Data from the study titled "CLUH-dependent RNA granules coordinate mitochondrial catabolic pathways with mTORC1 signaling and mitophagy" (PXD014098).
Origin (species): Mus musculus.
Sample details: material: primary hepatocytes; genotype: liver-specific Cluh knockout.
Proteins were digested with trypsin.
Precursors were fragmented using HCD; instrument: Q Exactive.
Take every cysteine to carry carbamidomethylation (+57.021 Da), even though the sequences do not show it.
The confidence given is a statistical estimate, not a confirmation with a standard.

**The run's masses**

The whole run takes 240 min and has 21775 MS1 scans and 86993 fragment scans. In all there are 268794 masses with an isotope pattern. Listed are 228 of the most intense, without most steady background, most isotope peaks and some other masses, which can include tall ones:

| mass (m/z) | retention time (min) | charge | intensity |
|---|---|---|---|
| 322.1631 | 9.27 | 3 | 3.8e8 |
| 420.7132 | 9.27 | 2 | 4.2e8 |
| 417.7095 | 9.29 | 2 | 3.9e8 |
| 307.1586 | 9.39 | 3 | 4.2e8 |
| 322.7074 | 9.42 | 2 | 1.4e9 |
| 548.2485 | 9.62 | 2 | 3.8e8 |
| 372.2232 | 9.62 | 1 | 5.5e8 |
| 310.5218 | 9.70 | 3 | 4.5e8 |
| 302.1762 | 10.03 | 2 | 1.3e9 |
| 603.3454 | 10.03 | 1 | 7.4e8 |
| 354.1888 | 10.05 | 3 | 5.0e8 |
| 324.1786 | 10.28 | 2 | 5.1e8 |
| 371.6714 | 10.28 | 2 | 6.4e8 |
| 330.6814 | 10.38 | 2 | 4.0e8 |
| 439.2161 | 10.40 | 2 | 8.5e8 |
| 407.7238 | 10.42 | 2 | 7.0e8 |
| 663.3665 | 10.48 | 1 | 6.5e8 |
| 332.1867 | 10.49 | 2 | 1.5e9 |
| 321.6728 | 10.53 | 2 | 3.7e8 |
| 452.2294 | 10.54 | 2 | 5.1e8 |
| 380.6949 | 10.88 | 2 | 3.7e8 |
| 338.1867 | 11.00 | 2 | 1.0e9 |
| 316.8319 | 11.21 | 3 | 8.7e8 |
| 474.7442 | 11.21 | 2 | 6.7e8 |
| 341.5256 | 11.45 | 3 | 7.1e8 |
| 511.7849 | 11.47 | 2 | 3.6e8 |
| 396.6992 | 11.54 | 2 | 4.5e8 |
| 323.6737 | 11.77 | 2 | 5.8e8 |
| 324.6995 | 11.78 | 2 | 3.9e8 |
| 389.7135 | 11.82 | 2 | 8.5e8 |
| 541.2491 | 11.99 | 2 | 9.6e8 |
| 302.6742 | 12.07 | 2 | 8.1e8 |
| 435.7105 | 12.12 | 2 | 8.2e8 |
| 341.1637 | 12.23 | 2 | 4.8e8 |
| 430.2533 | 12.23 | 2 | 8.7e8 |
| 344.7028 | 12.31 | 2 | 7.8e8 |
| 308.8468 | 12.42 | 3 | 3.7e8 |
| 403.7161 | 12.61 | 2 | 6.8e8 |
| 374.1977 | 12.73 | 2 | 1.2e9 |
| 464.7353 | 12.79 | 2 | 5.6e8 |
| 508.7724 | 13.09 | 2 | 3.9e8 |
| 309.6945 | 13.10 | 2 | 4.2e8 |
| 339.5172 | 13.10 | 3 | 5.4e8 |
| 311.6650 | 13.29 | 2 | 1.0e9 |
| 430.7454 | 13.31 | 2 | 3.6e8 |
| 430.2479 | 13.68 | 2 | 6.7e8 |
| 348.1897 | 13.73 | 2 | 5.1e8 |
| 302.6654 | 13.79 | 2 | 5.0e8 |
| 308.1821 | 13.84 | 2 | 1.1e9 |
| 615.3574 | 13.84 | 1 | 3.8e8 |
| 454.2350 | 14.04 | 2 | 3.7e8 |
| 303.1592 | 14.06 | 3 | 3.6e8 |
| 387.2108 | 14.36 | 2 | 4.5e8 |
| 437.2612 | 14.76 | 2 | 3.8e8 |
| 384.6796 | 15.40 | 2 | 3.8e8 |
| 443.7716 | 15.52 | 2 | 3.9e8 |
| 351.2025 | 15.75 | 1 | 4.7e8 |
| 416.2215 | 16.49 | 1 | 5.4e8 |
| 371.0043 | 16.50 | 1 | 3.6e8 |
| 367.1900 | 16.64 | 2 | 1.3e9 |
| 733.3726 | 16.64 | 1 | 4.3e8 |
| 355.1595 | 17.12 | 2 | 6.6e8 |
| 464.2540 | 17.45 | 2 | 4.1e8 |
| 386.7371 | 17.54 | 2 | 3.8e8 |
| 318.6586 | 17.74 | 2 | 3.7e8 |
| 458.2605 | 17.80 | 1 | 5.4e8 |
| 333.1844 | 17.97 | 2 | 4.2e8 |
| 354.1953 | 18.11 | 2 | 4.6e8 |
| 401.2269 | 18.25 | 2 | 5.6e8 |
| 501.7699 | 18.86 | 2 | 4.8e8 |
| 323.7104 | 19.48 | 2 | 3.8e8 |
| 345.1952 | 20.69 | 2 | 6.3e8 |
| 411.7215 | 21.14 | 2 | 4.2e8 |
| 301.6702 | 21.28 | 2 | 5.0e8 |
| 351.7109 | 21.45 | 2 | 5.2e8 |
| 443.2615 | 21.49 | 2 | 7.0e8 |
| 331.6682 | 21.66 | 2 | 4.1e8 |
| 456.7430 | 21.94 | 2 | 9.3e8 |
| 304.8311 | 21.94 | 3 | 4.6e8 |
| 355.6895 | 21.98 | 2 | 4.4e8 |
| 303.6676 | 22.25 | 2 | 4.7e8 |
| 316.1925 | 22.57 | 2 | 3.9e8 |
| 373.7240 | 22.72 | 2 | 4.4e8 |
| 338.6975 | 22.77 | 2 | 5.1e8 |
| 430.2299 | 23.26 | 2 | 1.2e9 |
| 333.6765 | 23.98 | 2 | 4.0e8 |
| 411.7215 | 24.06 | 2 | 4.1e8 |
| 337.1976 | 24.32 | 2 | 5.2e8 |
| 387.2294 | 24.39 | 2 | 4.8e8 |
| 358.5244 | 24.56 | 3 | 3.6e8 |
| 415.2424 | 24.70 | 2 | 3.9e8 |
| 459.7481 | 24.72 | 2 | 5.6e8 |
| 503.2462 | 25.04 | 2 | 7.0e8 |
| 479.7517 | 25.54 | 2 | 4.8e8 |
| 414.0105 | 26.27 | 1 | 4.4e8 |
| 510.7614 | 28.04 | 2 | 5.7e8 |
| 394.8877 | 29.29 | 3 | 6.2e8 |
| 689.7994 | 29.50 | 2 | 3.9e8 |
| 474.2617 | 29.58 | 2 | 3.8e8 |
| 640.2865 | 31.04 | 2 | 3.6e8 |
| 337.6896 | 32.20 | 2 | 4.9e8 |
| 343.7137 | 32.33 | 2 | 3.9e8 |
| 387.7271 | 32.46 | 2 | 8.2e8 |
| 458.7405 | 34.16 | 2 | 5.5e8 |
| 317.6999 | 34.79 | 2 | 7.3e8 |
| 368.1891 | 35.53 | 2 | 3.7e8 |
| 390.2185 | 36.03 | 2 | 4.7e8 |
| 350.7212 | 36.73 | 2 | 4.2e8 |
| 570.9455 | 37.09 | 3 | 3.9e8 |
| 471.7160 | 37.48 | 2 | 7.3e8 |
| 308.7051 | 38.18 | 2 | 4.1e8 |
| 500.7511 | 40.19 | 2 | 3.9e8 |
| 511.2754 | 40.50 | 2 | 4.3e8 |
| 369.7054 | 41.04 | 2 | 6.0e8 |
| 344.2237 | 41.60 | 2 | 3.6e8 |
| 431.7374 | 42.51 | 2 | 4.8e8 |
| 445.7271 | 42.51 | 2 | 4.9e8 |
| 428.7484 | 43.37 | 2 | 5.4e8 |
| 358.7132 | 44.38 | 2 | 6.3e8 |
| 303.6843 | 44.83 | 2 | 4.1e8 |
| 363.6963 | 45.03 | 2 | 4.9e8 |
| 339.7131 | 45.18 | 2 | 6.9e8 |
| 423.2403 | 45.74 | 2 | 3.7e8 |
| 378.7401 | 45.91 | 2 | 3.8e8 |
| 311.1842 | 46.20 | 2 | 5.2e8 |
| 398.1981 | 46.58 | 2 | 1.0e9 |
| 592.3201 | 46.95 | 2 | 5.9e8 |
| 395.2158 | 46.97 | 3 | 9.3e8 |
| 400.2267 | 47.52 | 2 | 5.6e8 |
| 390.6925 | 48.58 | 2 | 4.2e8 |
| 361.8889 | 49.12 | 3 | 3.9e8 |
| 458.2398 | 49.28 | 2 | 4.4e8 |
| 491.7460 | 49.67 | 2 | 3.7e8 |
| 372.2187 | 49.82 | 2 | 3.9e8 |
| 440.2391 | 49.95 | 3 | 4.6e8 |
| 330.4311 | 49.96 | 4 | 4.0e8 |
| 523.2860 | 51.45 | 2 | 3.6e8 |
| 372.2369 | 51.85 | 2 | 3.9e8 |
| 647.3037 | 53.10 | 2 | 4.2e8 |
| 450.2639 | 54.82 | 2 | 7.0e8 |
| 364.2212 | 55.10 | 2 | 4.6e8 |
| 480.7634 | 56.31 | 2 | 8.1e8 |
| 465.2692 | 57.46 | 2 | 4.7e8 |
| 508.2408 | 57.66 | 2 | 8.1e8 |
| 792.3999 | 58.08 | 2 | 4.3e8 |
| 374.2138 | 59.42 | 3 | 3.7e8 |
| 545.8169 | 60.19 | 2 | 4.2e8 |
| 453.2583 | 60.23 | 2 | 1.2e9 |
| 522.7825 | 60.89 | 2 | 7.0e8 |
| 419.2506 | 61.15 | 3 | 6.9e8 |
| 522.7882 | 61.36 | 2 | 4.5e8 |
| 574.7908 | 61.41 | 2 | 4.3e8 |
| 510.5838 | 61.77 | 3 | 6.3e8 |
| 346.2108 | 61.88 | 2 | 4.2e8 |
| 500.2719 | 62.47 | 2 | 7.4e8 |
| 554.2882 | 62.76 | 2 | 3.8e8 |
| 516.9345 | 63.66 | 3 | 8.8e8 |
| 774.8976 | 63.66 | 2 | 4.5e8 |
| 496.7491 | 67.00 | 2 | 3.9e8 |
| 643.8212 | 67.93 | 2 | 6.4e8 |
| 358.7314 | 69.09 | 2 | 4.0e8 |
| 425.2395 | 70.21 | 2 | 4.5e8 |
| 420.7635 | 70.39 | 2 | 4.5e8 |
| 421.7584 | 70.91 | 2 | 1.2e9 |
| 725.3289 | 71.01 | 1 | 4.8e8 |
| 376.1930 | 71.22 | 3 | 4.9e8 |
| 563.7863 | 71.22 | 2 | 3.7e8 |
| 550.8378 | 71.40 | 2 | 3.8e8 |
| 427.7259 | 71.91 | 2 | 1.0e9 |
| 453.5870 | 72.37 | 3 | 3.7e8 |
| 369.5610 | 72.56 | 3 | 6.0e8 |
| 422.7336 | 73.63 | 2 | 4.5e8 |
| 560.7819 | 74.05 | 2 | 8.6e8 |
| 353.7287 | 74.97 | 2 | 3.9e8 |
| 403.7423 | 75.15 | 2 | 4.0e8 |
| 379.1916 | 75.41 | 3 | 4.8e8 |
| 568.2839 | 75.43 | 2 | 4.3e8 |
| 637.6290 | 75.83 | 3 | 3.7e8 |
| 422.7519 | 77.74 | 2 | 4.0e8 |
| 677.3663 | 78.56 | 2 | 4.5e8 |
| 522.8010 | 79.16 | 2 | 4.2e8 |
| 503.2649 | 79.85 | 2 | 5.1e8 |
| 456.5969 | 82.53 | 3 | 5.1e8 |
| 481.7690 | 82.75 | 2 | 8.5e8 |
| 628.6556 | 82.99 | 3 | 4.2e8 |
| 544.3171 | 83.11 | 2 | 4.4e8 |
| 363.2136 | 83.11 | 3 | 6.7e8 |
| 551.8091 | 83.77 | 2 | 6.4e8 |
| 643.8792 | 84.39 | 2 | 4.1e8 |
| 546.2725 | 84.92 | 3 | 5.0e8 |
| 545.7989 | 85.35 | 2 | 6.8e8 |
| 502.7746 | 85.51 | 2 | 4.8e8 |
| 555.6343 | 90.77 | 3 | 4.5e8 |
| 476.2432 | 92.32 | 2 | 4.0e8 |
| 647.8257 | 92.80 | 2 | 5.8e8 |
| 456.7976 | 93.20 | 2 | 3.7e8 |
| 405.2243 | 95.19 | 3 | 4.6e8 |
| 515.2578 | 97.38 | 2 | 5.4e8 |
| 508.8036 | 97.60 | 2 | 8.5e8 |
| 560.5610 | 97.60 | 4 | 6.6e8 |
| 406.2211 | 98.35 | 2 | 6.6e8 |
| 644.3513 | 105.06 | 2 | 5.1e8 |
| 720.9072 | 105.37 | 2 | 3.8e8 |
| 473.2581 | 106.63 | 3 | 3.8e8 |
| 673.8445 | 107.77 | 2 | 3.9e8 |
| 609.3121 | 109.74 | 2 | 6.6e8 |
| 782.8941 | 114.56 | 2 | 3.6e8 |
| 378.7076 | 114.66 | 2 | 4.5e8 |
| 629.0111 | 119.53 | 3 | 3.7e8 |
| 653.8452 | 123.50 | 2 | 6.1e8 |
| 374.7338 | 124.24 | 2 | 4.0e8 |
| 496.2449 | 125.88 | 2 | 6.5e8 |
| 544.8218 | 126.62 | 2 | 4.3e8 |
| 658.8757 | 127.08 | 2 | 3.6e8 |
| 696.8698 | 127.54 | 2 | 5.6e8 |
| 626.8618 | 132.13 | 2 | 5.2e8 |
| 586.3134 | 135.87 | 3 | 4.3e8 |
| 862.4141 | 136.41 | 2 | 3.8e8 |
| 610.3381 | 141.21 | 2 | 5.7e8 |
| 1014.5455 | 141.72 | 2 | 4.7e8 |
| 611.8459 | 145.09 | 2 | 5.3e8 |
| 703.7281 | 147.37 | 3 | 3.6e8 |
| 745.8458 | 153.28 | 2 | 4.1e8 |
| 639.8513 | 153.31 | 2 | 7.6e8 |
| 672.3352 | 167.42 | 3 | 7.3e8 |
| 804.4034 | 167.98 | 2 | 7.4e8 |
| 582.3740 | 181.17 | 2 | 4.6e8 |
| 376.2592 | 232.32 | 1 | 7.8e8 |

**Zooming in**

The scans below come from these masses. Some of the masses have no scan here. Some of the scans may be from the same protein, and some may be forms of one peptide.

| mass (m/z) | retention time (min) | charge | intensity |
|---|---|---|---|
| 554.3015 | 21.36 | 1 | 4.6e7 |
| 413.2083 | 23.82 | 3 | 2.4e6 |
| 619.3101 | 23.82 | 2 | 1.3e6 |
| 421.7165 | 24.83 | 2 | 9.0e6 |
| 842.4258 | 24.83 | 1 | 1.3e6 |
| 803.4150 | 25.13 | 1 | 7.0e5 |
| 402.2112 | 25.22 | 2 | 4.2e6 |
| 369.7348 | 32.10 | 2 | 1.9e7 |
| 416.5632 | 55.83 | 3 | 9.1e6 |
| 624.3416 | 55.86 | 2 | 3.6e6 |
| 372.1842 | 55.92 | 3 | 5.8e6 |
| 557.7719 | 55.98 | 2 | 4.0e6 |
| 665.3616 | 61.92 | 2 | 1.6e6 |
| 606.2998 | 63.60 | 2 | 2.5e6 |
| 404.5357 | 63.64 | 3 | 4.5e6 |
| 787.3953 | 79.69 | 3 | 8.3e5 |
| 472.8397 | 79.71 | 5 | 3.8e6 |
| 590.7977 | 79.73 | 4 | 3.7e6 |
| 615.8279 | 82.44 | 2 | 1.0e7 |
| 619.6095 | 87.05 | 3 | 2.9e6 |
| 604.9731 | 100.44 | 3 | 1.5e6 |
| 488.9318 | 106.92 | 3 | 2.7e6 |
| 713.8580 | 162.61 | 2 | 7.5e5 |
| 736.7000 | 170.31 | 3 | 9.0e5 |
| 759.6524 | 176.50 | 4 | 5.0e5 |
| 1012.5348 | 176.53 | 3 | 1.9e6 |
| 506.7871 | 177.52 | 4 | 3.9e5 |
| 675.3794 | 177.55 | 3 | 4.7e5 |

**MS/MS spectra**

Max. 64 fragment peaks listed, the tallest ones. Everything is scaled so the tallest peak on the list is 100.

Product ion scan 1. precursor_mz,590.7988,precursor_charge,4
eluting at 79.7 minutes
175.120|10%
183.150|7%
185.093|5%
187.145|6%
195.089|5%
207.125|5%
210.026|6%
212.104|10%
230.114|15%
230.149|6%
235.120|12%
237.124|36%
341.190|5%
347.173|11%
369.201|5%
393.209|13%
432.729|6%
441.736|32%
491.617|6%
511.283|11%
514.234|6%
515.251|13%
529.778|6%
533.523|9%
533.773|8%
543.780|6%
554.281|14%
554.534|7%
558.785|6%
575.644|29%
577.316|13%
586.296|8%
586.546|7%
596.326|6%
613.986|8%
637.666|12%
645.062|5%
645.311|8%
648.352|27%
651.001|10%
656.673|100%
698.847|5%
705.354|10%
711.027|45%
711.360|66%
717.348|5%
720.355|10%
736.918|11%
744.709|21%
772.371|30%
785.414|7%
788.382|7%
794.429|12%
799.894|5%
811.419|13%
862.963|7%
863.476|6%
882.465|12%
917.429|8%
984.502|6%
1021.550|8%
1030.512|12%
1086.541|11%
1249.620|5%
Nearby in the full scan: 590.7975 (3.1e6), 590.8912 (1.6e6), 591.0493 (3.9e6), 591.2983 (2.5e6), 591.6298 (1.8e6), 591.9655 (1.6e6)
Explained peaks:
y1 +R	175.12
y5	577.32
y6 +A	648.35
y7 +H	785.41
y7(2+)	393.21
y8 +P	882.47
y8(2+)	441.74
y13(2+)	736.92
y13(3+)	491.62
y14(2+) +D	794.43
y15(2+) +H	862.96
y15(3+)	575.64
y16(3+) +D	613.99
y17(3+) +A	637.67
y18(2+) +G	984.50
y18(3+)	656.67
y19(3+) +Y	711.03
y19(4+)	533.52
y20(3+) +T	744.71
y20(4+)	558.79
b3 +GAT	230.11
b15(2+)	788.38
y8-H2O(2+)	432.73
b3-H2O	212.10
prec-H2O(4+)	586.30
prec-NH3(4+)	586.55
HP-CO internal	207.13
HP internal	235.12
y19(4+)+i	533.77
y19(3+)+i	711.36
Likeliest peptide: GATYGADHDLARLHPHAMASIR
Confidence in the match: 99%
Likely interfering peptide: TKPADMVIEAYGHGQR, 3+, precursor 591.63. Ions: b2 230.15, y5 554.28, y6 717.35, y8 917.43, y9 1030.51

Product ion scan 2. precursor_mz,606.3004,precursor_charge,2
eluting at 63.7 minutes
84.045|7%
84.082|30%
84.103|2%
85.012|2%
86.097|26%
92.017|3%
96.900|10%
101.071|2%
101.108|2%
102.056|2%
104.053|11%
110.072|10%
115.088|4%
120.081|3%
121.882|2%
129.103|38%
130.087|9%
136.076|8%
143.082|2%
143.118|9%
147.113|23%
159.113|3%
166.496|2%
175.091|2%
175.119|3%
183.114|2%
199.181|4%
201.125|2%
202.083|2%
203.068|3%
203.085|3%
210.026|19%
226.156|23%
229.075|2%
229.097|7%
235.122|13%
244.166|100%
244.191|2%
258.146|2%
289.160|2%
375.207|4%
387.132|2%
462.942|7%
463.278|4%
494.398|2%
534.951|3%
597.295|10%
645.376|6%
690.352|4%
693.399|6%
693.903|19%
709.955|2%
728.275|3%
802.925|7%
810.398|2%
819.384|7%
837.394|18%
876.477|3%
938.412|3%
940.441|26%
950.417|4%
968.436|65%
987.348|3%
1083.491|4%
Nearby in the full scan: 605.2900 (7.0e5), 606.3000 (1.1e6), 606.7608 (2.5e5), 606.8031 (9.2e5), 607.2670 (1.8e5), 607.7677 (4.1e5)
Explained peaks:
y1 +K	147.11
y2 +P	244.17
y3 +M	375.21
b2 +AM	203.09
b7	837.39
b8 +M	968.44
y1-H2O	129.10
y1-NH3	130.09
y2-H2O	226.16
b7-H2O	819.38
b8-H2O	950.42
a2	175.09
a8	940.44
prec-H2O(2+)	597.30
Imm-E-H2O	84.05
Imm-K-NH3	84.08
Imm-K	101.11
Imm-E	102.06
Imm-M	104.05
Imm-Y	136.08
Likeliest peptide: AMERYVSMPK
Confidence in the match: 90%

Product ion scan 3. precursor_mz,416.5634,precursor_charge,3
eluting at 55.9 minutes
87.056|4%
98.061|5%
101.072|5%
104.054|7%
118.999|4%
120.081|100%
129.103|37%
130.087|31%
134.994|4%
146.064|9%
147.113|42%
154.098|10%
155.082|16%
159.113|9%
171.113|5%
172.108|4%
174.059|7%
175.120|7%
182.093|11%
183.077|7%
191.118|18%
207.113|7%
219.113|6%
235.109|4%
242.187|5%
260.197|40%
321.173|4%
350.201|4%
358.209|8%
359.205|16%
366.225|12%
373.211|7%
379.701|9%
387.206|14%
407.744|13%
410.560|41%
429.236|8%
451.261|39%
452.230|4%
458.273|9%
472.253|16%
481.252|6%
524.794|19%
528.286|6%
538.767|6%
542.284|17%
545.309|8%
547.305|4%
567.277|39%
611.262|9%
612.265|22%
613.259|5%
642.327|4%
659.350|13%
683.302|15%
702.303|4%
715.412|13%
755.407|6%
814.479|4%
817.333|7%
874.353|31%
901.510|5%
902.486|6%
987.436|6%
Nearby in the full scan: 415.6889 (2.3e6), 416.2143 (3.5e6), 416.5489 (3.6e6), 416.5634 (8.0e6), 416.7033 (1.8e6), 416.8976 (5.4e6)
Explained peaks:
y1 +K	147.11
y3 +PE	373.21
y6 +SRV	715.41
y6(2+)	358.21
y7 +V	814.48
y7(2+)	407.74
y8 +S	901.51
y8(2+)	451.26
y9(2+) +F	524.79
y9(3+)	350.20
y1-H2O	129.10
y1-NH3	130.09
b2-H2O	182.09
b2-NH3	183.08
b7-H2O(2+)	379.70
b8-H2O(2+)	429.24
b10-H2O(2+)	542.28
a1	101.07
a2	172.11
prec-H2O(3+)	410.56
AF-CO internal	191.12
FS-CO internal	207.11
AF internal	219.11
FS internal	235.11
Imm-F	120.08
Likeliest peptide: QAFSVSRVPEK
Confidence in the match: 99%

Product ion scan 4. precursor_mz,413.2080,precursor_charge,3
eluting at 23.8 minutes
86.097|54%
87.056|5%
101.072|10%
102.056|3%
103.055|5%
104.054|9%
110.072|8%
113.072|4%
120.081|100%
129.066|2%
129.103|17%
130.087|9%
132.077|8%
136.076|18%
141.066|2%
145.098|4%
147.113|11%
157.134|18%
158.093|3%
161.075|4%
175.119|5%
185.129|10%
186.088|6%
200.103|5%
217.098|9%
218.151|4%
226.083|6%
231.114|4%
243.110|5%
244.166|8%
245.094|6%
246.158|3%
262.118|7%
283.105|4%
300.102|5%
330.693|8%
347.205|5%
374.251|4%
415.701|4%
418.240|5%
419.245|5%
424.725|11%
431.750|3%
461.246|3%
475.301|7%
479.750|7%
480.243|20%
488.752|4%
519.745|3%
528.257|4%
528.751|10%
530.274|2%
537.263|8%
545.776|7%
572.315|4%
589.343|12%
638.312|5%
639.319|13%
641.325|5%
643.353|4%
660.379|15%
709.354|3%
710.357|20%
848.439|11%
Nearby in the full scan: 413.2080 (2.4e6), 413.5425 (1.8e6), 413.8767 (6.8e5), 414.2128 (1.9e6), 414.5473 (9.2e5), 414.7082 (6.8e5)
Explained peaks:
y1 +K	147.11
y3 +AR	374.25
y4 +T	475.30
y5 +N	589.34
y6 +A	660.38
y6(2+)	330.69
y8 +GM	848.44
y8(2+)	424.73
y9(2+) +Q	488.75
y10(2+) +N	545.78
b2 +FN	262.12
y1-H2O	129.10
y1-NH3	130.09
y5-NH3	572.32
y6-NH3	643.35
y9-H2O(2+)	479.75
y9-NH3(2+)	480.24
y10-NH3(2+)	537.26
b2-NH3	245.09
QG-CO internal	158.09
QG internal	186.09
NQ internal	243.11
Imm-N	87.06
Imm-Q	101.07
Imm-M	104.05
Imm-F	120.08
Likeliest peptide: FNQGMANTARK
Confidence in the match: 99%

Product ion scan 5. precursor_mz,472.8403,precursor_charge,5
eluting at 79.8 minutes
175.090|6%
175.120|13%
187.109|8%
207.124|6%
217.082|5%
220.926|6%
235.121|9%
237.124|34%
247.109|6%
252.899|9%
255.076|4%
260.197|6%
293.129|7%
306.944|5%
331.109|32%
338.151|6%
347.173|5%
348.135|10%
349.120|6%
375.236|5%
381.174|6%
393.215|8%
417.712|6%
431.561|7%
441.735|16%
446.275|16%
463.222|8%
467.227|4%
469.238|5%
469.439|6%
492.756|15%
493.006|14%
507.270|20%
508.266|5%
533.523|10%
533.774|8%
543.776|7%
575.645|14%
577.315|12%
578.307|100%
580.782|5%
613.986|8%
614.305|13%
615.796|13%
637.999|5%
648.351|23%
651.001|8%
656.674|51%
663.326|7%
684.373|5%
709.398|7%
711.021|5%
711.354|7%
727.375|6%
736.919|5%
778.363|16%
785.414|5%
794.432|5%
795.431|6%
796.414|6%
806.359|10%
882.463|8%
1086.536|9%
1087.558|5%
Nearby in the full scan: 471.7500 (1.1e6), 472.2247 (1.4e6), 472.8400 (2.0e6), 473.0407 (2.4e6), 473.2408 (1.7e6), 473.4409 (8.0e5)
Same neutral mass as scan 1, in a different charge state and at about the same time. Recurring here: that scan's y8, y8(2+), y13(2+), y14(2+), y15(3+), y16(3+), y18(3+) and y19(3+).
Explained peaks:
y1 +R	175.12
y3 +SI	375.24
y4 +A	446.28
y5 +M	577.32
y6 +A	648.35
y7 +H	785.41
y8 +P	882.46
y8(2+)	441.74
y13(2+)	736.92
y14(2+) +D	794.43
y15(3+) +H	575.65
y16(3+) +D	613.99
y18(3+) +GA	656.67
y19(3+) +Y	711.02
prec-H2O(5+)	469.24
prec-NH3(5+)	469.44
y19(3+)+i	711.35
Likeliest peptide: GATYGADHDLARLHPHAMASIR
Confidence in the match: 99%

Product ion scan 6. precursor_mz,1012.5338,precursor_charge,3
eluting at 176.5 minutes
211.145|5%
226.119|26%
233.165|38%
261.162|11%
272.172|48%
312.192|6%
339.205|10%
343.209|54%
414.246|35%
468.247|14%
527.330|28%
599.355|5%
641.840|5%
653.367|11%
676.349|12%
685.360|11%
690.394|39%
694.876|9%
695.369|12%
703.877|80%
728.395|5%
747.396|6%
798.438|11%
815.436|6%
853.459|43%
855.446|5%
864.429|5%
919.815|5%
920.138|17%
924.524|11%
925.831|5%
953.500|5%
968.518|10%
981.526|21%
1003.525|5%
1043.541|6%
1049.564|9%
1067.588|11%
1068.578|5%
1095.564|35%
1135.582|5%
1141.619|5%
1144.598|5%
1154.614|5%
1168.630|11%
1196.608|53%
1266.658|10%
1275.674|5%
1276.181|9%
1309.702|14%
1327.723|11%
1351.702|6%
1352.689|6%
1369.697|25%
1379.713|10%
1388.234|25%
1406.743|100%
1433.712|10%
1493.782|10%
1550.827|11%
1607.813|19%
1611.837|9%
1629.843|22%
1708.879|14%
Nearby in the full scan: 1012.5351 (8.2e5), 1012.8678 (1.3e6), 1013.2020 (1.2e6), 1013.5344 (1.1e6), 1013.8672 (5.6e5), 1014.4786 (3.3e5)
Explained peaks:
y2 +PR	272.17
y3 +A	343.21
y4 +A	414.25
y5 +L	527.33
y6 +Y	690.39
y7 +Y	853.46
y8 +Q	981.53
y9 +N	1095.56
y10 +T	1196.61
y11 +L	1309.70
y12 +P	1406.74
y12(2+)	703.88
y13 +S	1493.78
y13(2+)	747.40
y15 +GG	1607.81
y16 +T	1708.88
y22(2+)	1154.61
y24(2+) +LE	1275.67
y26(2+) +PQ	1388.23
b2 +LF	261.16
b5 +PQL	599.36
b6 +E	728.40
b10	1141.62
b12 +SV	1327.72
b16	1629.84
b16(2+)	815.44
y12-H2O(2+)	694.88
y12-NH3(2+)	695.37
y24-H2O(2+)	1266.66
y26-NH3(2+)	1379.71
b16-H2O	1611.84
b17-NH3(2+)	855.45
a2	233.17
PL internal	211.15
PQ internal	226.12
PLT internal	312.19
PQL internal	339.21
PQLE internal	468.25
PQLEGK internal	653.37
y24(2+)+i	1276.18
Likeliest peptide: LFPQLEGKVESVTGGSPLTNQYYLAAPR
Confidence in the match: 99%

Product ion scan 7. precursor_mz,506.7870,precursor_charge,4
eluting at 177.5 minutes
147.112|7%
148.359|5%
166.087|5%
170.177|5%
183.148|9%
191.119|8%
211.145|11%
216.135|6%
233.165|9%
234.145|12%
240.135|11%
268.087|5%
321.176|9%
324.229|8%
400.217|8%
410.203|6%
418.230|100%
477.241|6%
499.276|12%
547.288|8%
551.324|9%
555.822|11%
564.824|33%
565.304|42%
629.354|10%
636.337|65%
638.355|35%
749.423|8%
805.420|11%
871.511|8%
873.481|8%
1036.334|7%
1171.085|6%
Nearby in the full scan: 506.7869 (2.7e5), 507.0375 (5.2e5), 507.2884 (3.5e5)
Explained peaks:
y1 +K	147.11
y2 +S	234.15
y3 +S	321.18
y4 +P	418.23
y5 +F	565.30
y6 +A	636.34
y7 +I	749.42
b7	805.42
b10(2+) +PLL	564.82
b11(2+) +F	638.36
y2-H2O	216.14
y4-H2O	400.22
y5-H2O	547.29
b2-H2O	240.14
b9-H2O(2+)	499.28
b10-H2O(2+)	555.82
b11-H2O(2+)	629.35
IP-CO internal	183.15
IP internal	211.15
IPL internal	324.23
Likeliest peptide: EKAPEHIPLLFIAFPSSK
Confidence in the match: 99%

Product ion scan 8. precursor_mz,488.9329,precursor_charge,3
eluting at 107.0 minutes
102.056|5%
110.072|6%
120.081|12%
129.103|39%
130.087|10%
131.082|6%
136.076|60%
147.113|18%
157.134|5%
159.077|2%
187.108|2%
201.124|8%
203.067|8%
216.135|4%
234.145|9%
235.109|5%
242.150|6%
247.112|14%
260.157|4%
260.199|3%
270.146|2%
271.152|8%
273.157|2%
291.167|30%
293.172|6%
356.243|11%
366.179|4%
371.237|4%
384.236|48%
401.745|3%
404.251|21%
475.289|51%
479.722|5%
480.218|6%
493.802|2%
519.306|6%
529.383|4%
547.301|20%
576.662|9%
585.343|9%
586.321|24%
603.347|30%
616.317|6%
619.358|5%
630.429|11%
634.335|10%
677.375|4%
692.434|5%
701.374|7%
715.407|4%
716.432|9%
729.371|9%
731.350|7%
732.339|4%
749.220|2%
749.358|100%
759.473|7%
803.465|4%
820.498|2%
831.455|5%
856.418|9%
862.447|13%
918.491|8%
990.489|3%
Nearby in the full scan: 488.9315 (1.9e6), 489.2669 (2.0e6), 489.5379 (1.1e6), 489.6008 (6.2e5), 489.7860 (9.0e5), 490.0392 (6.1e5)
Explained peaks:
y1 +K	147.11
y2 +S	234.15
y3 +G	291.17
y4 +L	404.25
y5 +A	475.29
y6 +Q	603.35
y7 +L	716.43
y8 +D	831.46
y9 +S	918.49
b2 +RN	271.15
b3 +L	384.24
b4 +Y	547.30
b5 +S	634.34
b6 +D	749.36
b7 +L	862.45
y1-H2O	129.10
y1-NH3	130.09
y2-H2O	216.14
y3-H2O	273.16
y6-H2O	585.34
y6-NH3	586.32
y6-H2O(2+)	293.17
b6-H2O	731.35
b6-NH3	732.34
b6-H2O(2+)	366.18
a3	356.24
a4	519.31
SD internal	203.07
LQ internal	242.15
Imm-Y	136.08
Likeliest peptide: RNLYSDLQALGSK
Confidence in the match: 99%

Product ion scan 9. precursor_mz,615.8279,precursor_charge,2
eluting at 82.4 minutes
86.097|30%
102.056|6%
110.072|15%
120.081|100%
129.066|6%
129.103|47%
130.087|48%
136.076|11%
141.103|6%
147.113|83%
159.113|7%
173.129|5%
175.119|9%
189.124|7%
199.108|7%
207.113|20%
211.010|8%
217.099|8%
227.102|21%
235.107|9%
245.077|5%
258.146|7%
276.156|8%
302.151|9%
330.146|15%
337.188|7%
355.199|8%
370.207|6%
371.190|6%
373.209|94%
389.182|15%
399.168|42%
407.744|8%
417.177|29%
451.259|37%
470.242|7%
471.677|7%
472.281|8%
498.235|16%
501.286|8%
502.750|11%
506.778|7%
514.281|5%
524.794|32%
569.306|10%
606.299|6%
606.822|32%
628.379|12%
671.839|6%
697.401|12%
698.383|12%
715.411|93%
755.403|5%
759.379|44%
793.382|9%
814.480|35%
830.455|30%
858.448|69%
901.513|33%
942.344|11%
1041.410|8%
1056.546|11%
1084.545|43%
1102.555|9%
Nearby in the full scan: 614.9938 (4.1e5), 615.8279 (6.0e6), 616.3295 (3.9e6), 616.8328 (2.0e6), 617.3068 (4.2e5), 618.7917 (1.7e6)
Relative to scan 3, the neutral mass is about 17.03 Da lighter. The peaks in common include that scan's y1, y3, y6, y7, y7(2+), y8, y8(2+) and y9(2+).
Explained peaks:
y1 +K	147.11
y2 +E	276.16
y3 +P	373.21
y4 +V	472.28
y5 +R	628.38
y6 +S	715.41
y7 +V	814.48
y7(2+)	407.74
y8 +S	901.51
y8(2+)	451.26
y9(2+) +F	524.79
b3 +(pyro)-QAF	330.15
b4 +S	417.18
b7 +VSR	759.38
b8 +V	858.45
b10 +PE	1084.55
y1-H2O	129.10
y1-NH3	130.09
y2-H2O	258.15
y3-H2O	355.20
y6-H2O	697.40
y6-NH3	698.38
b4-H2O	399.17
b5-H2O	498.24
b7-H2O(2+)	371.19
a3	302.15
a4	389.18
a8	830.46
a10	1056.55
prec-H2O(2+)	606.82
PE-CO internal	199.11
FS-CO internal	207.11
FS-H2O internal	217.10
PE internal	227.10
FS internal	235.11
Imm-E	102.06
Imm-F	120.08
Likeliest peptide: (pyro)-QAFSVSRVPEK
Confidence in the match: 99%

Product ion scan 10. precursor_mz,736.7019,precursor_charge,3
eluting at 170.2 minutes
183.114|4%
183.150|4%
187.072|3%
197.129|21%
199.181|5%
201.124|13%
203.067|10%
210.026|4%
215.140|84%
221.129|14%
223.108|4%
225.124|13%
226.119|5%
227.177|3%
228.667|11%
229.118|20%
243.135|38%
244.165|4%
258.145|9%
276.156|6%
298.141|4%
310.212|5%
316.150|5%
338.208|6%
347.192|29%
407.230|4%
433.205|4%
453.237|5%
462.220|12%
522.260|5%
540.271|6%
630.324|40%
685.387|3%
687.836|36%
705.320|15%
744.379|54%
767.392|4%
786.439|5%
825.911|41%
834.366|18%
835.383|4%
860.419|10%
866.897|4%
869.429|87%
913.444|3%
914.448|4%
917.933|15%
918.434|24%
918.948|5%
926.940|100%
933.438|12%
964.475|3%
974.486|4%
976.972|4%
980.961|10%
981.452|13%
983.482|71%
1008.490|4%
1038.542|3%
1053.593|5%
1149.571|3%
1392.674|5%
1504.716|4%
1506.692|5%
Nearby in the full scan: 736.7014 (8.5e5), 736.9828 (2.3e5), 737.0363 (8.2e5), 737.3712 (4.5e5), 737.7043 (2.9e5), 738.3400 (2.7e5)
Explained peaks:
y2 +EK	276.16
y3 +A	347.19
y4 +D	462.22
y6 +GW	705.32
y7 +E	834.37
y8 +V	933.44
y11(2+) +GRI	630.32
y12(2+) +D	687.84
y13(2+) +I	744.38
y14(2+) +Y	825.91
y15(2+) +S	869.43
y16(2+) +D	926.94
y17(2+) +L	983.48
b2 +EL	243.14
y2-H2O	258.15
y15-H2O(2+)	860.42
y16-H2O(2+)	917.93
y16-NH3(2+)	918.43
y17-H2O(2+)	974.49
b2-H2O	225.12
b3-H2O	338.21
b4-H2O	453.24
b5-H2O	540.27
a2	215.14
EG internal	187.07
LL-CO internal	199.18
LD-CO internal	201.12
DS internal	203.07
LL internal	227.18
LD internal	229.12
LDS-H2O internal	298.14
LDS internal	316.15
Likeliest peptide: ELLDSYIDGRIVEGWDAEK
Confidence in the match: 99%

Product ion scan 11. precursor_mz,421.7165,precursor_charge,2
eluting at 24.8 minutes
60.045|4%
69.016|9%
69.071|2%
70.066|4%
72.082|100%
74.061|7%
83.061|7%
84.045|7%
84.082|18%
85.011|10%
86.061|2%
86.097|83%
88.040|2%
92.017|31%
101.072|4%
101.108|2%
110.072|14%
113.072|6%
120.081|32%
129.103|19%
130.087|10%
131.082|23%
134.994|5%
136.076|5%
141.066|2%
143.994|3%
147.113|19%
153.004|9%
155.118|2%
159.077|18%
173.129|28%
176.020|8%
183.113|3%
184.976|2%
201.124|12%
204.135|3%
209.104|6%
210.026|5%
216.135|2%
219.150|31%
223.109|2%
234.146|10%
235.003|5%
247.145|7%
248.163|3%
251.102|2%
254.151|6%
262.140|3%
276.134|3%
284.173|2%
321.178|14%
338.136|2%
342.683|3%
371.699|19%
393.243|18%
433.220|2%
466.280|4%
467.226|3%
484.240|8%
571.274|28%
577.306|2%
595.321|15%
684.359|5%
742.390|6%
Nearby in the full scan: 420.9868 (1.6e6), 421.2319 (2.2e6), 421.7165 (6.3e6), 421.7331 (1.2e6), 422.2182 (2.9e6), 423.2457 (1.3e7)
Explained peaks:
y1 +K	147.11
y2 +S	234.15
y3 +S	321.18
y4 +Y	484.24
y5 +S	571.27
y6 +I	684.36
y6(2+)	342.68
b2 +AS	159.08
y1-H2O	129.10
y1-NH3	130.09
y2-H2O	216.14
b2-H2O	141.07
b3-H2O	254.15
a2	131.08
SYS internal	338.14
Imm-S	60.05
Imm-K-NH3	84.08
Imm-L/I	86.10
Imm-K	101.11
Imm-Y	136.08
Likeliest peptide: ASISYSSK
Confidence in the match: 99%

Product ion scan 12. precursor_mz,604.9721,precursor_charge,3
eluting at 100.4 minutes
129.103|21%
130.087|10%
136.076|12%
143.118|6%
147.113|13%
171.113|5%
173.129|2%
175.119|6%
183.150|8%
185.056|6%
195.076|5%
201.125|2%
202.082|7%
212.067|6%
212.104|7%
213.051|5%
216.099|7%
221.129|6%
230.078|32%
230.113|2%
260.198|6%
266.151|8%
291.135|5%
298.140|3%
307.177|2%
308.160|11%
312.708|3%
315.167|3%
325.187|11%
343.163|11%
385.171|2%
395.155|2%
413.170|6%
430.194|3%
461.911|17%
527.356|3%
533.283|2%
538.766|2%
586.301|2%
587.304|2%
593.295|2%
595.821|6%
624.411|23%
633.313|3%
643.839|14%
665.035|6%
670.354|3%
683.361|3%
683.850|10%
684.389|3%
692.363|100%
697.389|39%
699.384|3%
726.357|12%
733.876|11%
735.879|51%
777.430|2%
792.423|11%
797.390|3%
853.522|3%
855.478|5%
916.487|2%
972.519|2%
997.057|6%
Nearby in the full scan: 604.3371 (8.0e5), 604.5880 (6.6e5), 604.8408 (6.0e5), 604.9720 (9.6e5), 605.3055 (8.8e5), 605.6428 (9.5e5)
Explained peaks:
y1 +R	175.12
y9(2+)	538.77
y11(2+) +PL	643.84
y12(2+) +P	692.36
y13(2+) +S	735.88
y14(2+) +L	792.42
b2 +DN	230.08
b3 +L	343.16
b4 +S	430.19
y10-H2O(2+)	586.30
y12-H2O(2+)	683.36
y12-NH3(2+)	683.85
b2-H2O	212.07
b2-NH3	213.05
b4-NH3	413.17
a2	202.08
a3	315.17
LG-CO internal	143.12
LG internal	171.11
LS-CO internal	173.13
LS internal	201.13
Likeliest peptide: DNLSPPLGQCLTERGR
Confidence in the match: 90%

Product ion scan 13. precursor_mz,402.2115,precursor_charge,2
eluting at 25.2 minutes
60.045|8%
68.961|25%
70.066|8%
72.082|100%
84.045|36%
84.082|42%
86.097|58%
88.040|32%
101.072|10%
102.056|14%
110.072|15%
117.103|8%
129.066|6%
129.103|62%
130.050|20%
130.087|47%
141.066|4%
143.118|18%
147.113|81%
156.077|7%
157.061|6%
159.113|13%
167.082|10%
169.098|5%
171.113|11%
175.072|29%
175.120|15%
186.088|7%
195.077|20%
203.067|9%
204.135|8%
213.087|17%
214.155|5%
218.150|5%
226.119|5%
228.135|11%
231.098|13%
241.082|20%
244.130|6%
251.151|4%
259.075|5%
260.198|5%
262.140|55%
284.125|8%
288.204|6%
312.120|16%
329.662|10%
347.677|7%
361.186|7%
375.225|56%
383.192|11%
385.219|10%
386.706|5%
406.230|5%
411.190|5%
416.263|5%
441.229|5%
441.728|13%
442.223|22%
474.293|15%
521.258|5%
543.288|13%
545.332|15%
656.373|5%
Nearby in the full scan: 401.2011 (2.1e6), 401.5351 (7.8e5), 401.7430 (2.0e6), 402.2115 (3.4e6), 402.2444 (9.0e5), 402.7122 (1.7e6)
Explained peaks:
y1 +K	147.11
y2 +D	262.14
y3 +I	375.23
y4 +V	474.29
y5 +A	545.33
y1-H2O	129.10
y1-NH3	130.09
y2-H2O	244.13
b2-H2O	241.08
b3-H2O	312.12
b4-H2O	411.19
a1	102.06
a2	231.10
AV-CO internal	143.12
AV internal	171.11
Imm-V	72.08
Imm-E-H2O	84.05
Imm-K-NH3	84.08
Imm-L/I	86.10
Imm-D	88.04
Likeliest peptide: EEAVIDK
Confidence in the match: 99%

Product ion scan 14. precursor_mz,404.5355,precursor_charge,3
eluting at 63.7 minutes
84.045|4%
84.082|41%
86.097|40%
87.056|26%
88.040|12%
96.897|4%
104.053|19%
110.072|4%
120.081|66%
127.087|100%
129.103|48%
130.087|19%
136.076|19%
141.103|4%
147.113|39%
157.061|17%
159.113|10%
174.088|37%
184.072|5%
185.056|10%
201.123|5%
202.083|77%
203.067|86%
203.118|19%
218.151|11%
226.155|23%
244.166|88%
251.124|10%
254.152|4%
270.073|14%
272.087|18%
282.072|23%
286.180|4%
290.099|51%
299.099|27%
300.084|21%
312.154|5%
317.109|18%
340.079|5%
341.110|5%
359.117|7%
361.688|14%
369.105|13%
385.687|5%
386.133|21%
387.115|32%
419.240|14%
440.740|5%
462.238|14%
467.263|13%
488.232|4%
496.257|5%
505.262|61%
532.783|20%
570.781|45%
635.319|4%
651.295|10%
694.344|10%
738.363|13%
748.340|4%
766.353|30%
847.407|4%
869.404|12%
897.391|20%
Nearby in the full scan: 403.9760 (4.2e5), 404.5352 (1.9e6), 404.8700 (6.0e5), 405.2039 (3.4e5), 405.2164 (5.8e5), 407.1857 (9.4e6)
Explained peaks:
y1 +K	147.11
y2 +P	244.17
y4 +SM	462.24
y7(2+) +RYV	440.74
y8(2+) +E	505.26
y9(2+) +M	570.78
b4	488.23
b5 +Y	651.30
y1-H2O	129.10
y1-NH3	130.09
y2-H2O	226.16
y8-H2O(2+)	496.26
RYV internal	419.24
Imm-E-H2O	84.05
Imm-K-NH3	84.08
Imm-M	104.05
Imm-Y	136.08
Likeliest peptide: AMERYVSMPK
Confidence in the match: 99%

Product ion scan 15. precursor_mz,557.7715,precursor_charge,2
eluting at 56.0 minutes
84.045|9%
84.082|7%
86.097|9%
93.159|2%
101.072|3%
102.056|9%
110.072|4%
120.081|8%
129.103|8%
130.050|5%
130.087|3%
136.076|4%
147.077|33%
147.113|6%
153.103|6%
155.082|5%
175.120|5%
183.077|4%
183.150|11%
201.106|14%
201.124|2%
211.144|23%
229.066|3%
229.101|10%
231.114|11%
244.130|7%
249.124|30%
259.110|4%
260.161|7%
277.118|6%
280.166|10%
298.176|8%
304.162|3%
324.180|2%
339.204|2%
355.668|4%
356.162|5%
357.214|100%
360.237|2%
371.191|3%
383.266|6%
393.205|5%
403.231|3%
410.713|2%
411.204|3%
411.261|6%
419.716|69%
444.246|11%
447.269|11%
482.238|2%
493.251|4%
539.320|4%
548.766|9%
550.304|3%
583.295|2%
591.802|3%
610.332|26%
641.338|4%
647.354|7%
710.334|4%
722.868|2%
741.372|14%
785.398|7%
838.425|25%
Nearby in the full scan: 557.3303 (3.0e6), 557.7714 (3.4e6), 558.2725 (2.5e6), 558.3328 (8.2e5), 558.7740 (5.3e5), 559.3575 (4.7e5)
Explained peaks:
y1 +K	147.11
y3 +GR	360.24
y4 +S	447.27
y5 +Y	610.33
y6 +M	741.37
y6(2+)	371.19
y7 +P	838.43
y7(2+)	419.72
y8(2+) +F	493.25
b2 +EF	277.12
y1-H2O	129.10
y1-NH3	130.09
y7-H2O(2+)	410.71
y7-NH3(2+)	411.20
b2-H2O	259.11
b3-H2O	356.16
a1	102.06
a2	249.12
prec-H2O(2+)	548.77
Imm-E-H2O	84.05
Imm-K-NH3	84.08
Imm-F	120.08
Imm-Y	136.08
Likeliest peptide: EFPMYSGRK
Confidence in the match: 99%

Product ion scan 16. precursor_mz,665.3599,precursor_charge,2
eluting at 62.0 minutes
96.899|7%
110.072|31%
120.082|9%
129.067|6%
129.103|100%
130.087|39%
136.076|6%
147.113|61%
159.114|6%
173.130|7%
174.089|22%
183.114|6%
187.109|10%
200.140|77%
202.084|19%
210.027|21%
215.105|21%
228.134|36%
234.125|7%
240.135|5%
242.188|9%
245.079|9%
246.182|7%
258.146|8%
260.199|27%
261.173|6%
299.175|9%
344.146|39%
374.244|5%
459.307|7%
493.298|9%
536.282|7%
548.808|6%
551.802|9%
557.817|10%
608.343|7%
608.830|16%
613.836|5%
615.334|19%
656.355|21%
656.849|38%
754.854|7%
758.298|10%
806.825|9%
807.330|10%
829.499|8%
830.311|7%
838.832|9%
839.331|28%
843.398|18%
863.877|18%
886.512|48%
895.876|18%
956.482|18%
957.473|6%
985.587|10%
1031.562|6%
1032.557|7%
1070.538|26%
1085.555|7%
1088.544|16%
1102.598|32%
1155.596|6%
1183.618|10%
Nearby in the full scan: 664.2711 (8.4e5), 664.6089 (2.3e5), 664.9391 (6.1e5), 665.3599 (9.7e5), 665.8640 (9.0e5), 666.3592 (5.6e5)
Explained peaks:
y1 +K	147.11
y2 +L	260.20
y3 +N	374.24
y9	1031.56
y10 +A	1102.60
y10(2+)	551.80
y11(2+) +L	608.34
b2 +NL	228.13
b3 +A	299.18
b8	843.40
b9 +I	956.48
b10 +N	1070.54
b11 +L	1183.62
y1-H2O	129.10
y1-NH3	130.09
y2-H2O	242.19
y10-NH3	1085.56
a2	200.14
prec-H2O(2+)	656.36
prec-NH3(2+)	656.85
SGI-H2O internal	240.14
ED internal	245.08
SGI internal	258.15
y9+i	1032.56
Likeliest peptide: NLAEDRSGINLK
Confidence in the match: 98%

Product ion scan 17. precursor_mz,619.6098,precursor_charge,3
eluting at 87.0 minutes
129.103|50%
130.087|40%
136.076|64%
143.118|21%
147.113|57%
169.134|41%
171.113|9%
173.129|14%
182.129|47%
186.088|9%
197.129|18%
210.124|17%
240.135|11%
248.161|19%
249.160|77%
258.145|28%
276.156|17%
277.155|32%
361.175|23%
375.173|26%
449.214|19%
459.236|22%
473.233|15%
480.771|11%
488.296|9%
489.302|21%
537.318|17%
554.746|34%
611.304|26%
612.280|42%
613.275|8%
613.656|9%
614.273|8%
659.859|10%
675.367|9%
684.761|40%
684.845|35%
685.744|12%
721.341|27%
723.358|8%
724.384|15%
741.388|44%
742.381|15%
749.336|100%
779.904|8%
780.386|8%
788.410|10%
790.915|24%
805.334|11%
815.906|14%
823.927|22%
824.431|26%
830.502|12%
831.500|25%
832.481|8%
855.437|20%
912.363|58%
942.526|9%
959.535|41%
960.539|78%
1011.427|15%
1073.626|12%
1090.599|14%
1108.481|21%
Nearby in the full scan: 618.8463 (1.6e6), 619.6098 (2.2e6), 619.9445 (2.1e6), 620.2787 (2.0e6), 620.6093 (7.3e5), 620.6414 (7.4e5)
Explained peaks:
y1 +K	147.11
y2 +E	276.16
y4 +NT(-h2o)	473.23
y6 +FE	749.34
y6(2+)	375.17
b9	1108.48
b9(2+)	554.75
y1-H2O	129.10
y1-NH3	130.09
y2-H2O	258.15
Likeliest peptide: CSFEEAREVFENT(-h2o)EK
Confidence in the match: 25%
Also possible: CSFEEAREVFENTE(-h2o)K [15%]
The peaks do not settle the modification site.

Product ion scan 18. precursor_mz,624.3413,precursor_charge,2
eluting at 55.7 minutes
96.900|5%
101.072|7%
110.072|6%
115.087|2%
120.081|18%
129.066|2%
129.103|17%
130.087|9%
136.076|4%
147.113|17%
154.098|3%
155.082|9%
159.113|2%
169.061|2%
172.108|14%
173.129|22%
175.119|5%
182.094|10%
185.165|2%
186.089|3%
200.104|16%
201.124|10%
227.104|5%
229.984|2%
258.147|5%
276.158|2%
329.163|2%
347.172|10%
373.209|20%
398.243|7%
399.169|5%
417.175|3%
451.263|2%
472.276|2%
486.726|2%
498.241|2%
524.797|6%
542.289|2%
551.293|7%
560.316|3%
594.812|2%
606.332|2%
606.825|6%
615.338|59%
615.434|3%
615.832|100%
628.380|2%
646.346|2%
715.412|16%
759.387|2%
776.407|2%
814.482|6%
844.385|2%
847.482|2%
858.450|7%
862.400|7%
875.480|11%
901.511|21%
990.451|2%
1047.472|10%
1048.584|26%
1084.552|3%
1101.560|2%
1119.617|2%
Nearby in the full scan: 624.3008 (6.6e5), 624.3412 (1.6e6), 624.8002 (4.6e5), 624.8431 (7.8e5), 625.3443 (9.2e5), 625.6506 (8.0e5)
The same neutral mass as scan 3, in a different charge state and at about the same time. The peaks in common include scan 3's y1, y3, y6, y7, y8, y8(2+) and y9(2+).
Explained peaks:
y1 +K	147.11
y2 +E	276.16
y3 +P	373.21
y4 +V	472.28
y5 +R	628.38
y6 +S	715.41
y7 +V	814.48
y8 +S	901.51
y8(2+)	451.26
y9 +F	1048.58
y9(2+)	524.80
y10 +A	1119.62
y10(2+)	560.32
b2 +QA	200.10
b3 +F	347.17
b7	776.41
b8 +V	875.48
b10 +PE	1101.56
b10(2+)	551.29
y1-H2O	129.10
y1-NH3	130.09
y2-H2O	258.15
b2-H2O	182.09
b3-H2O	329.16
b4-NH3	417.18
b7-NH3	759.39
b8-NH3	858.45
b10-NH3	1084.55
b10-H2O(2+)	542.29
a1	101.07
a2	172.11
a8	847.48
prec-H2O(2+)	615.34
prec-NH3(2+)	615.83
PE internal	227.10
Imm-F	120.08
Likeliest peptide: QAFSVSRVPEK
Confidence in the match: 99%

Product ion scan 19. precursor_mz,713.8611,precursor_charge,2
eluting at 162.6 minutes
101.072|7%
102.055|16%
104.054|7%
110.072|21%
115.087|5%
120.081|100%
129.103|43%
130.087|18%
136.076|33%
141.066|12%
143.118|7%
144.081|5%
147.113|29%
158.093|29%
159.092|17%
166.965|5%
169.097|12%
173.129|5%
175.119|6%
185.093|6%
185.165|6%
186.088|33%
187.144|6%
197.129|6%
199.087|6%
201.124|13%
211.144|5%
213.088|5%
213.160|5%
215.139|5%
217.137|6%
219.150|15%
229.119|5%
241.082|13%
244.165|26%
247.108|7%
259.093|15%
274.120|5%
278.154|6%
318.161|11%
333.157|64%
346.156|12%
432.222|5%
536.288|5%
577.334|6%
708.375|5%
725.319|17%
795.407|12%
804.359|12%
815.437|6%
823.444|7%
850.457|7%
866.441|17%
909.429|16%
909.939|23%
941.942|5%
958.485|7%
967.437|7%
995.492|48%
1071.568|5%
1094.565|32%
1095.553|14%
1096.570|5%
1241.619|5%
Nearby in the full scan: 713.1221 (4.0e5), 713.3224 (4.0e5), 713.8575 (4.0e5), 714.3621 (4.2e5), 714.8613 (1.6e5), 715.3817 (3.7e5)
Explained peaks:
y1 +K	147.11
y2 +M	278.15
y5 +SVI	577.33
y6 +M	708.38
y7 +S	795.41
y8 +A	866.44
y9 +E	995.49
y10 +V	1094.57
y11 +F	1241.62
b2 +NA	186.09
b3 +F	333.16
b4 +V	432.22
y1-H2O	129.10
y1-NH3	130.09
a2	158.09
VI-CO internal	185.17
VE-CO internal	201.12
VI internal	213.16
VE internal	229.12
Imm-E	102.06
Imm-M	104.05
Imm-F	120.08
Likeliest peptide: NAFVEASMSVIMK
Confidence in the match: 99%

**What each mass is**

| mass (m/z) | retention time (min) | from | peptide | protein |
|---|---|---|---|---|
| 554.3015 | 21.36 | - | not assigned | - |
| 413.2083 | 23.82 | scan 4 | FNQGMANTARK | Creld2 |
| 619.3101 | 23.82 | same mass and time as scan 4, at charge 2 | FNQGMANTARK | Creld2 |
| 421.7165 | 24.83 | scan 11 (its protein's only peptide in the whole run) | ASISYSSK | F9 (rests on one peptide) |
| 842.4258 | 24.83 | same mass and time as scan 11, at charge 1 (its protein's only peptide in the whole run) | ASISYSSK | F9 (rests on one peptide) |
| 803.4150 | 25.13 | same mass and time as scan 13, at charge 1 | EEAVIDK | Retsat (or a close relative) |
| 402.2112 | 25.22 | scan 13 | EEAVIDK | Retsat (or a close relative) |
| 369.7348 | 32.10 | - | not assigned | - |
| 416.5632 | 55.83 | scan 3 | QAFSVSRVPEK | Retsat |
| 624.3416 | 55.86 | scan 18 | QAFSVSRVPEK | Retsat |
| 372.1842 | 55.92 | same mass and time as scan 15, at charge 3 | EFPMYSGRK | Retsat |
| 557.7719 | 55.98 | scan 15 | EFPMYSGRK | Retsat |
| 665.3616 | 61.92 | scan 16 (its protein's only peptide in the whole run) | NLAEDRSGINLK | Gphn (rests on one peptide) |
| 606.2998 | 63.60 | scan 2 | AMERYVSMPK | Retsat |
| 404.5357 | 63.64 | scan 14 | AMERYVSMPK | Retsat |
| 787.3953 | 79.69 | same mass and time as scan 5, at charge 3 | GATYGADHDLARLHPHAMASIR | Retsat |
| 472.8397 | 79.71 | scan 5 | GATYGADHDLARLHPHAMASIR | Retsat |
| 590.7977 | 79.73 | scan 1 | GATYGADHDLARLHPHAMASIR | Retsat |
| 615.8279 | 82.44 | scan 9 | (pyro)-QAFSVSRVPEK | Retsat |
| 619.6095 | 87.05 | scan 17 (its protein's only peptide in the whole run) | CSFEEAREVFENT(-h2o)EK (only a guess) | F9, if the peptide is right (rests on one peptide) |
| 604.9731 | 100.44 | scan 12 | DNLSPPLGQCLTERGR | F2 |
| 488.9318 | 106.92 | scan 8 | RNLYSDLQALGSK | Retsat |
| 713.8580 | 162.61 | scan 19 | NAFVEASMSVIMK | Retsat |
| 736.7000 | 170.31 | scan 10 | ELLDSYIDGRIVEGWDAEK | F2 |
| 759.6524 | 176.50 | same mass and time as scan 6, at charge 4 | LFPQLEGKVESVTGGSPLTNQYYLAAPR | Retsat |
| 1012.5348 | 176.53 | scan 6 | LFPQLEGKVESVTGGSPLTNQYYLAAPR | Retsat |
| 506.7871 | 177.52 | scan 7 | EKAPEHIPLLFIAFPSSK | Retsat |
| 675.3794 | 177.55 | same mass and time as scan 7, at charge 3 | EKAPEHIPLLFIAFPSSK | Retsat |

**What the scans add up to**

- Scans 1, 2, 3, 5, 6, 7, 8, 9, 13, 14, 15, 18 and 19: 9 peptides of All-trans-retinol 13,14-reductase (Retsat, Q64FW2). These scans cover residues 56-66, 165-173, 186-192, 418-445, 490-552 and 589-601 of its 609 residues. 1 of the peptides could also come from a close relative.
- Scans 10 and 12: 2 peptides of Prothrombin (F2, P19221). These scans cover residues 206-221 and 351-369 of its 618 residues.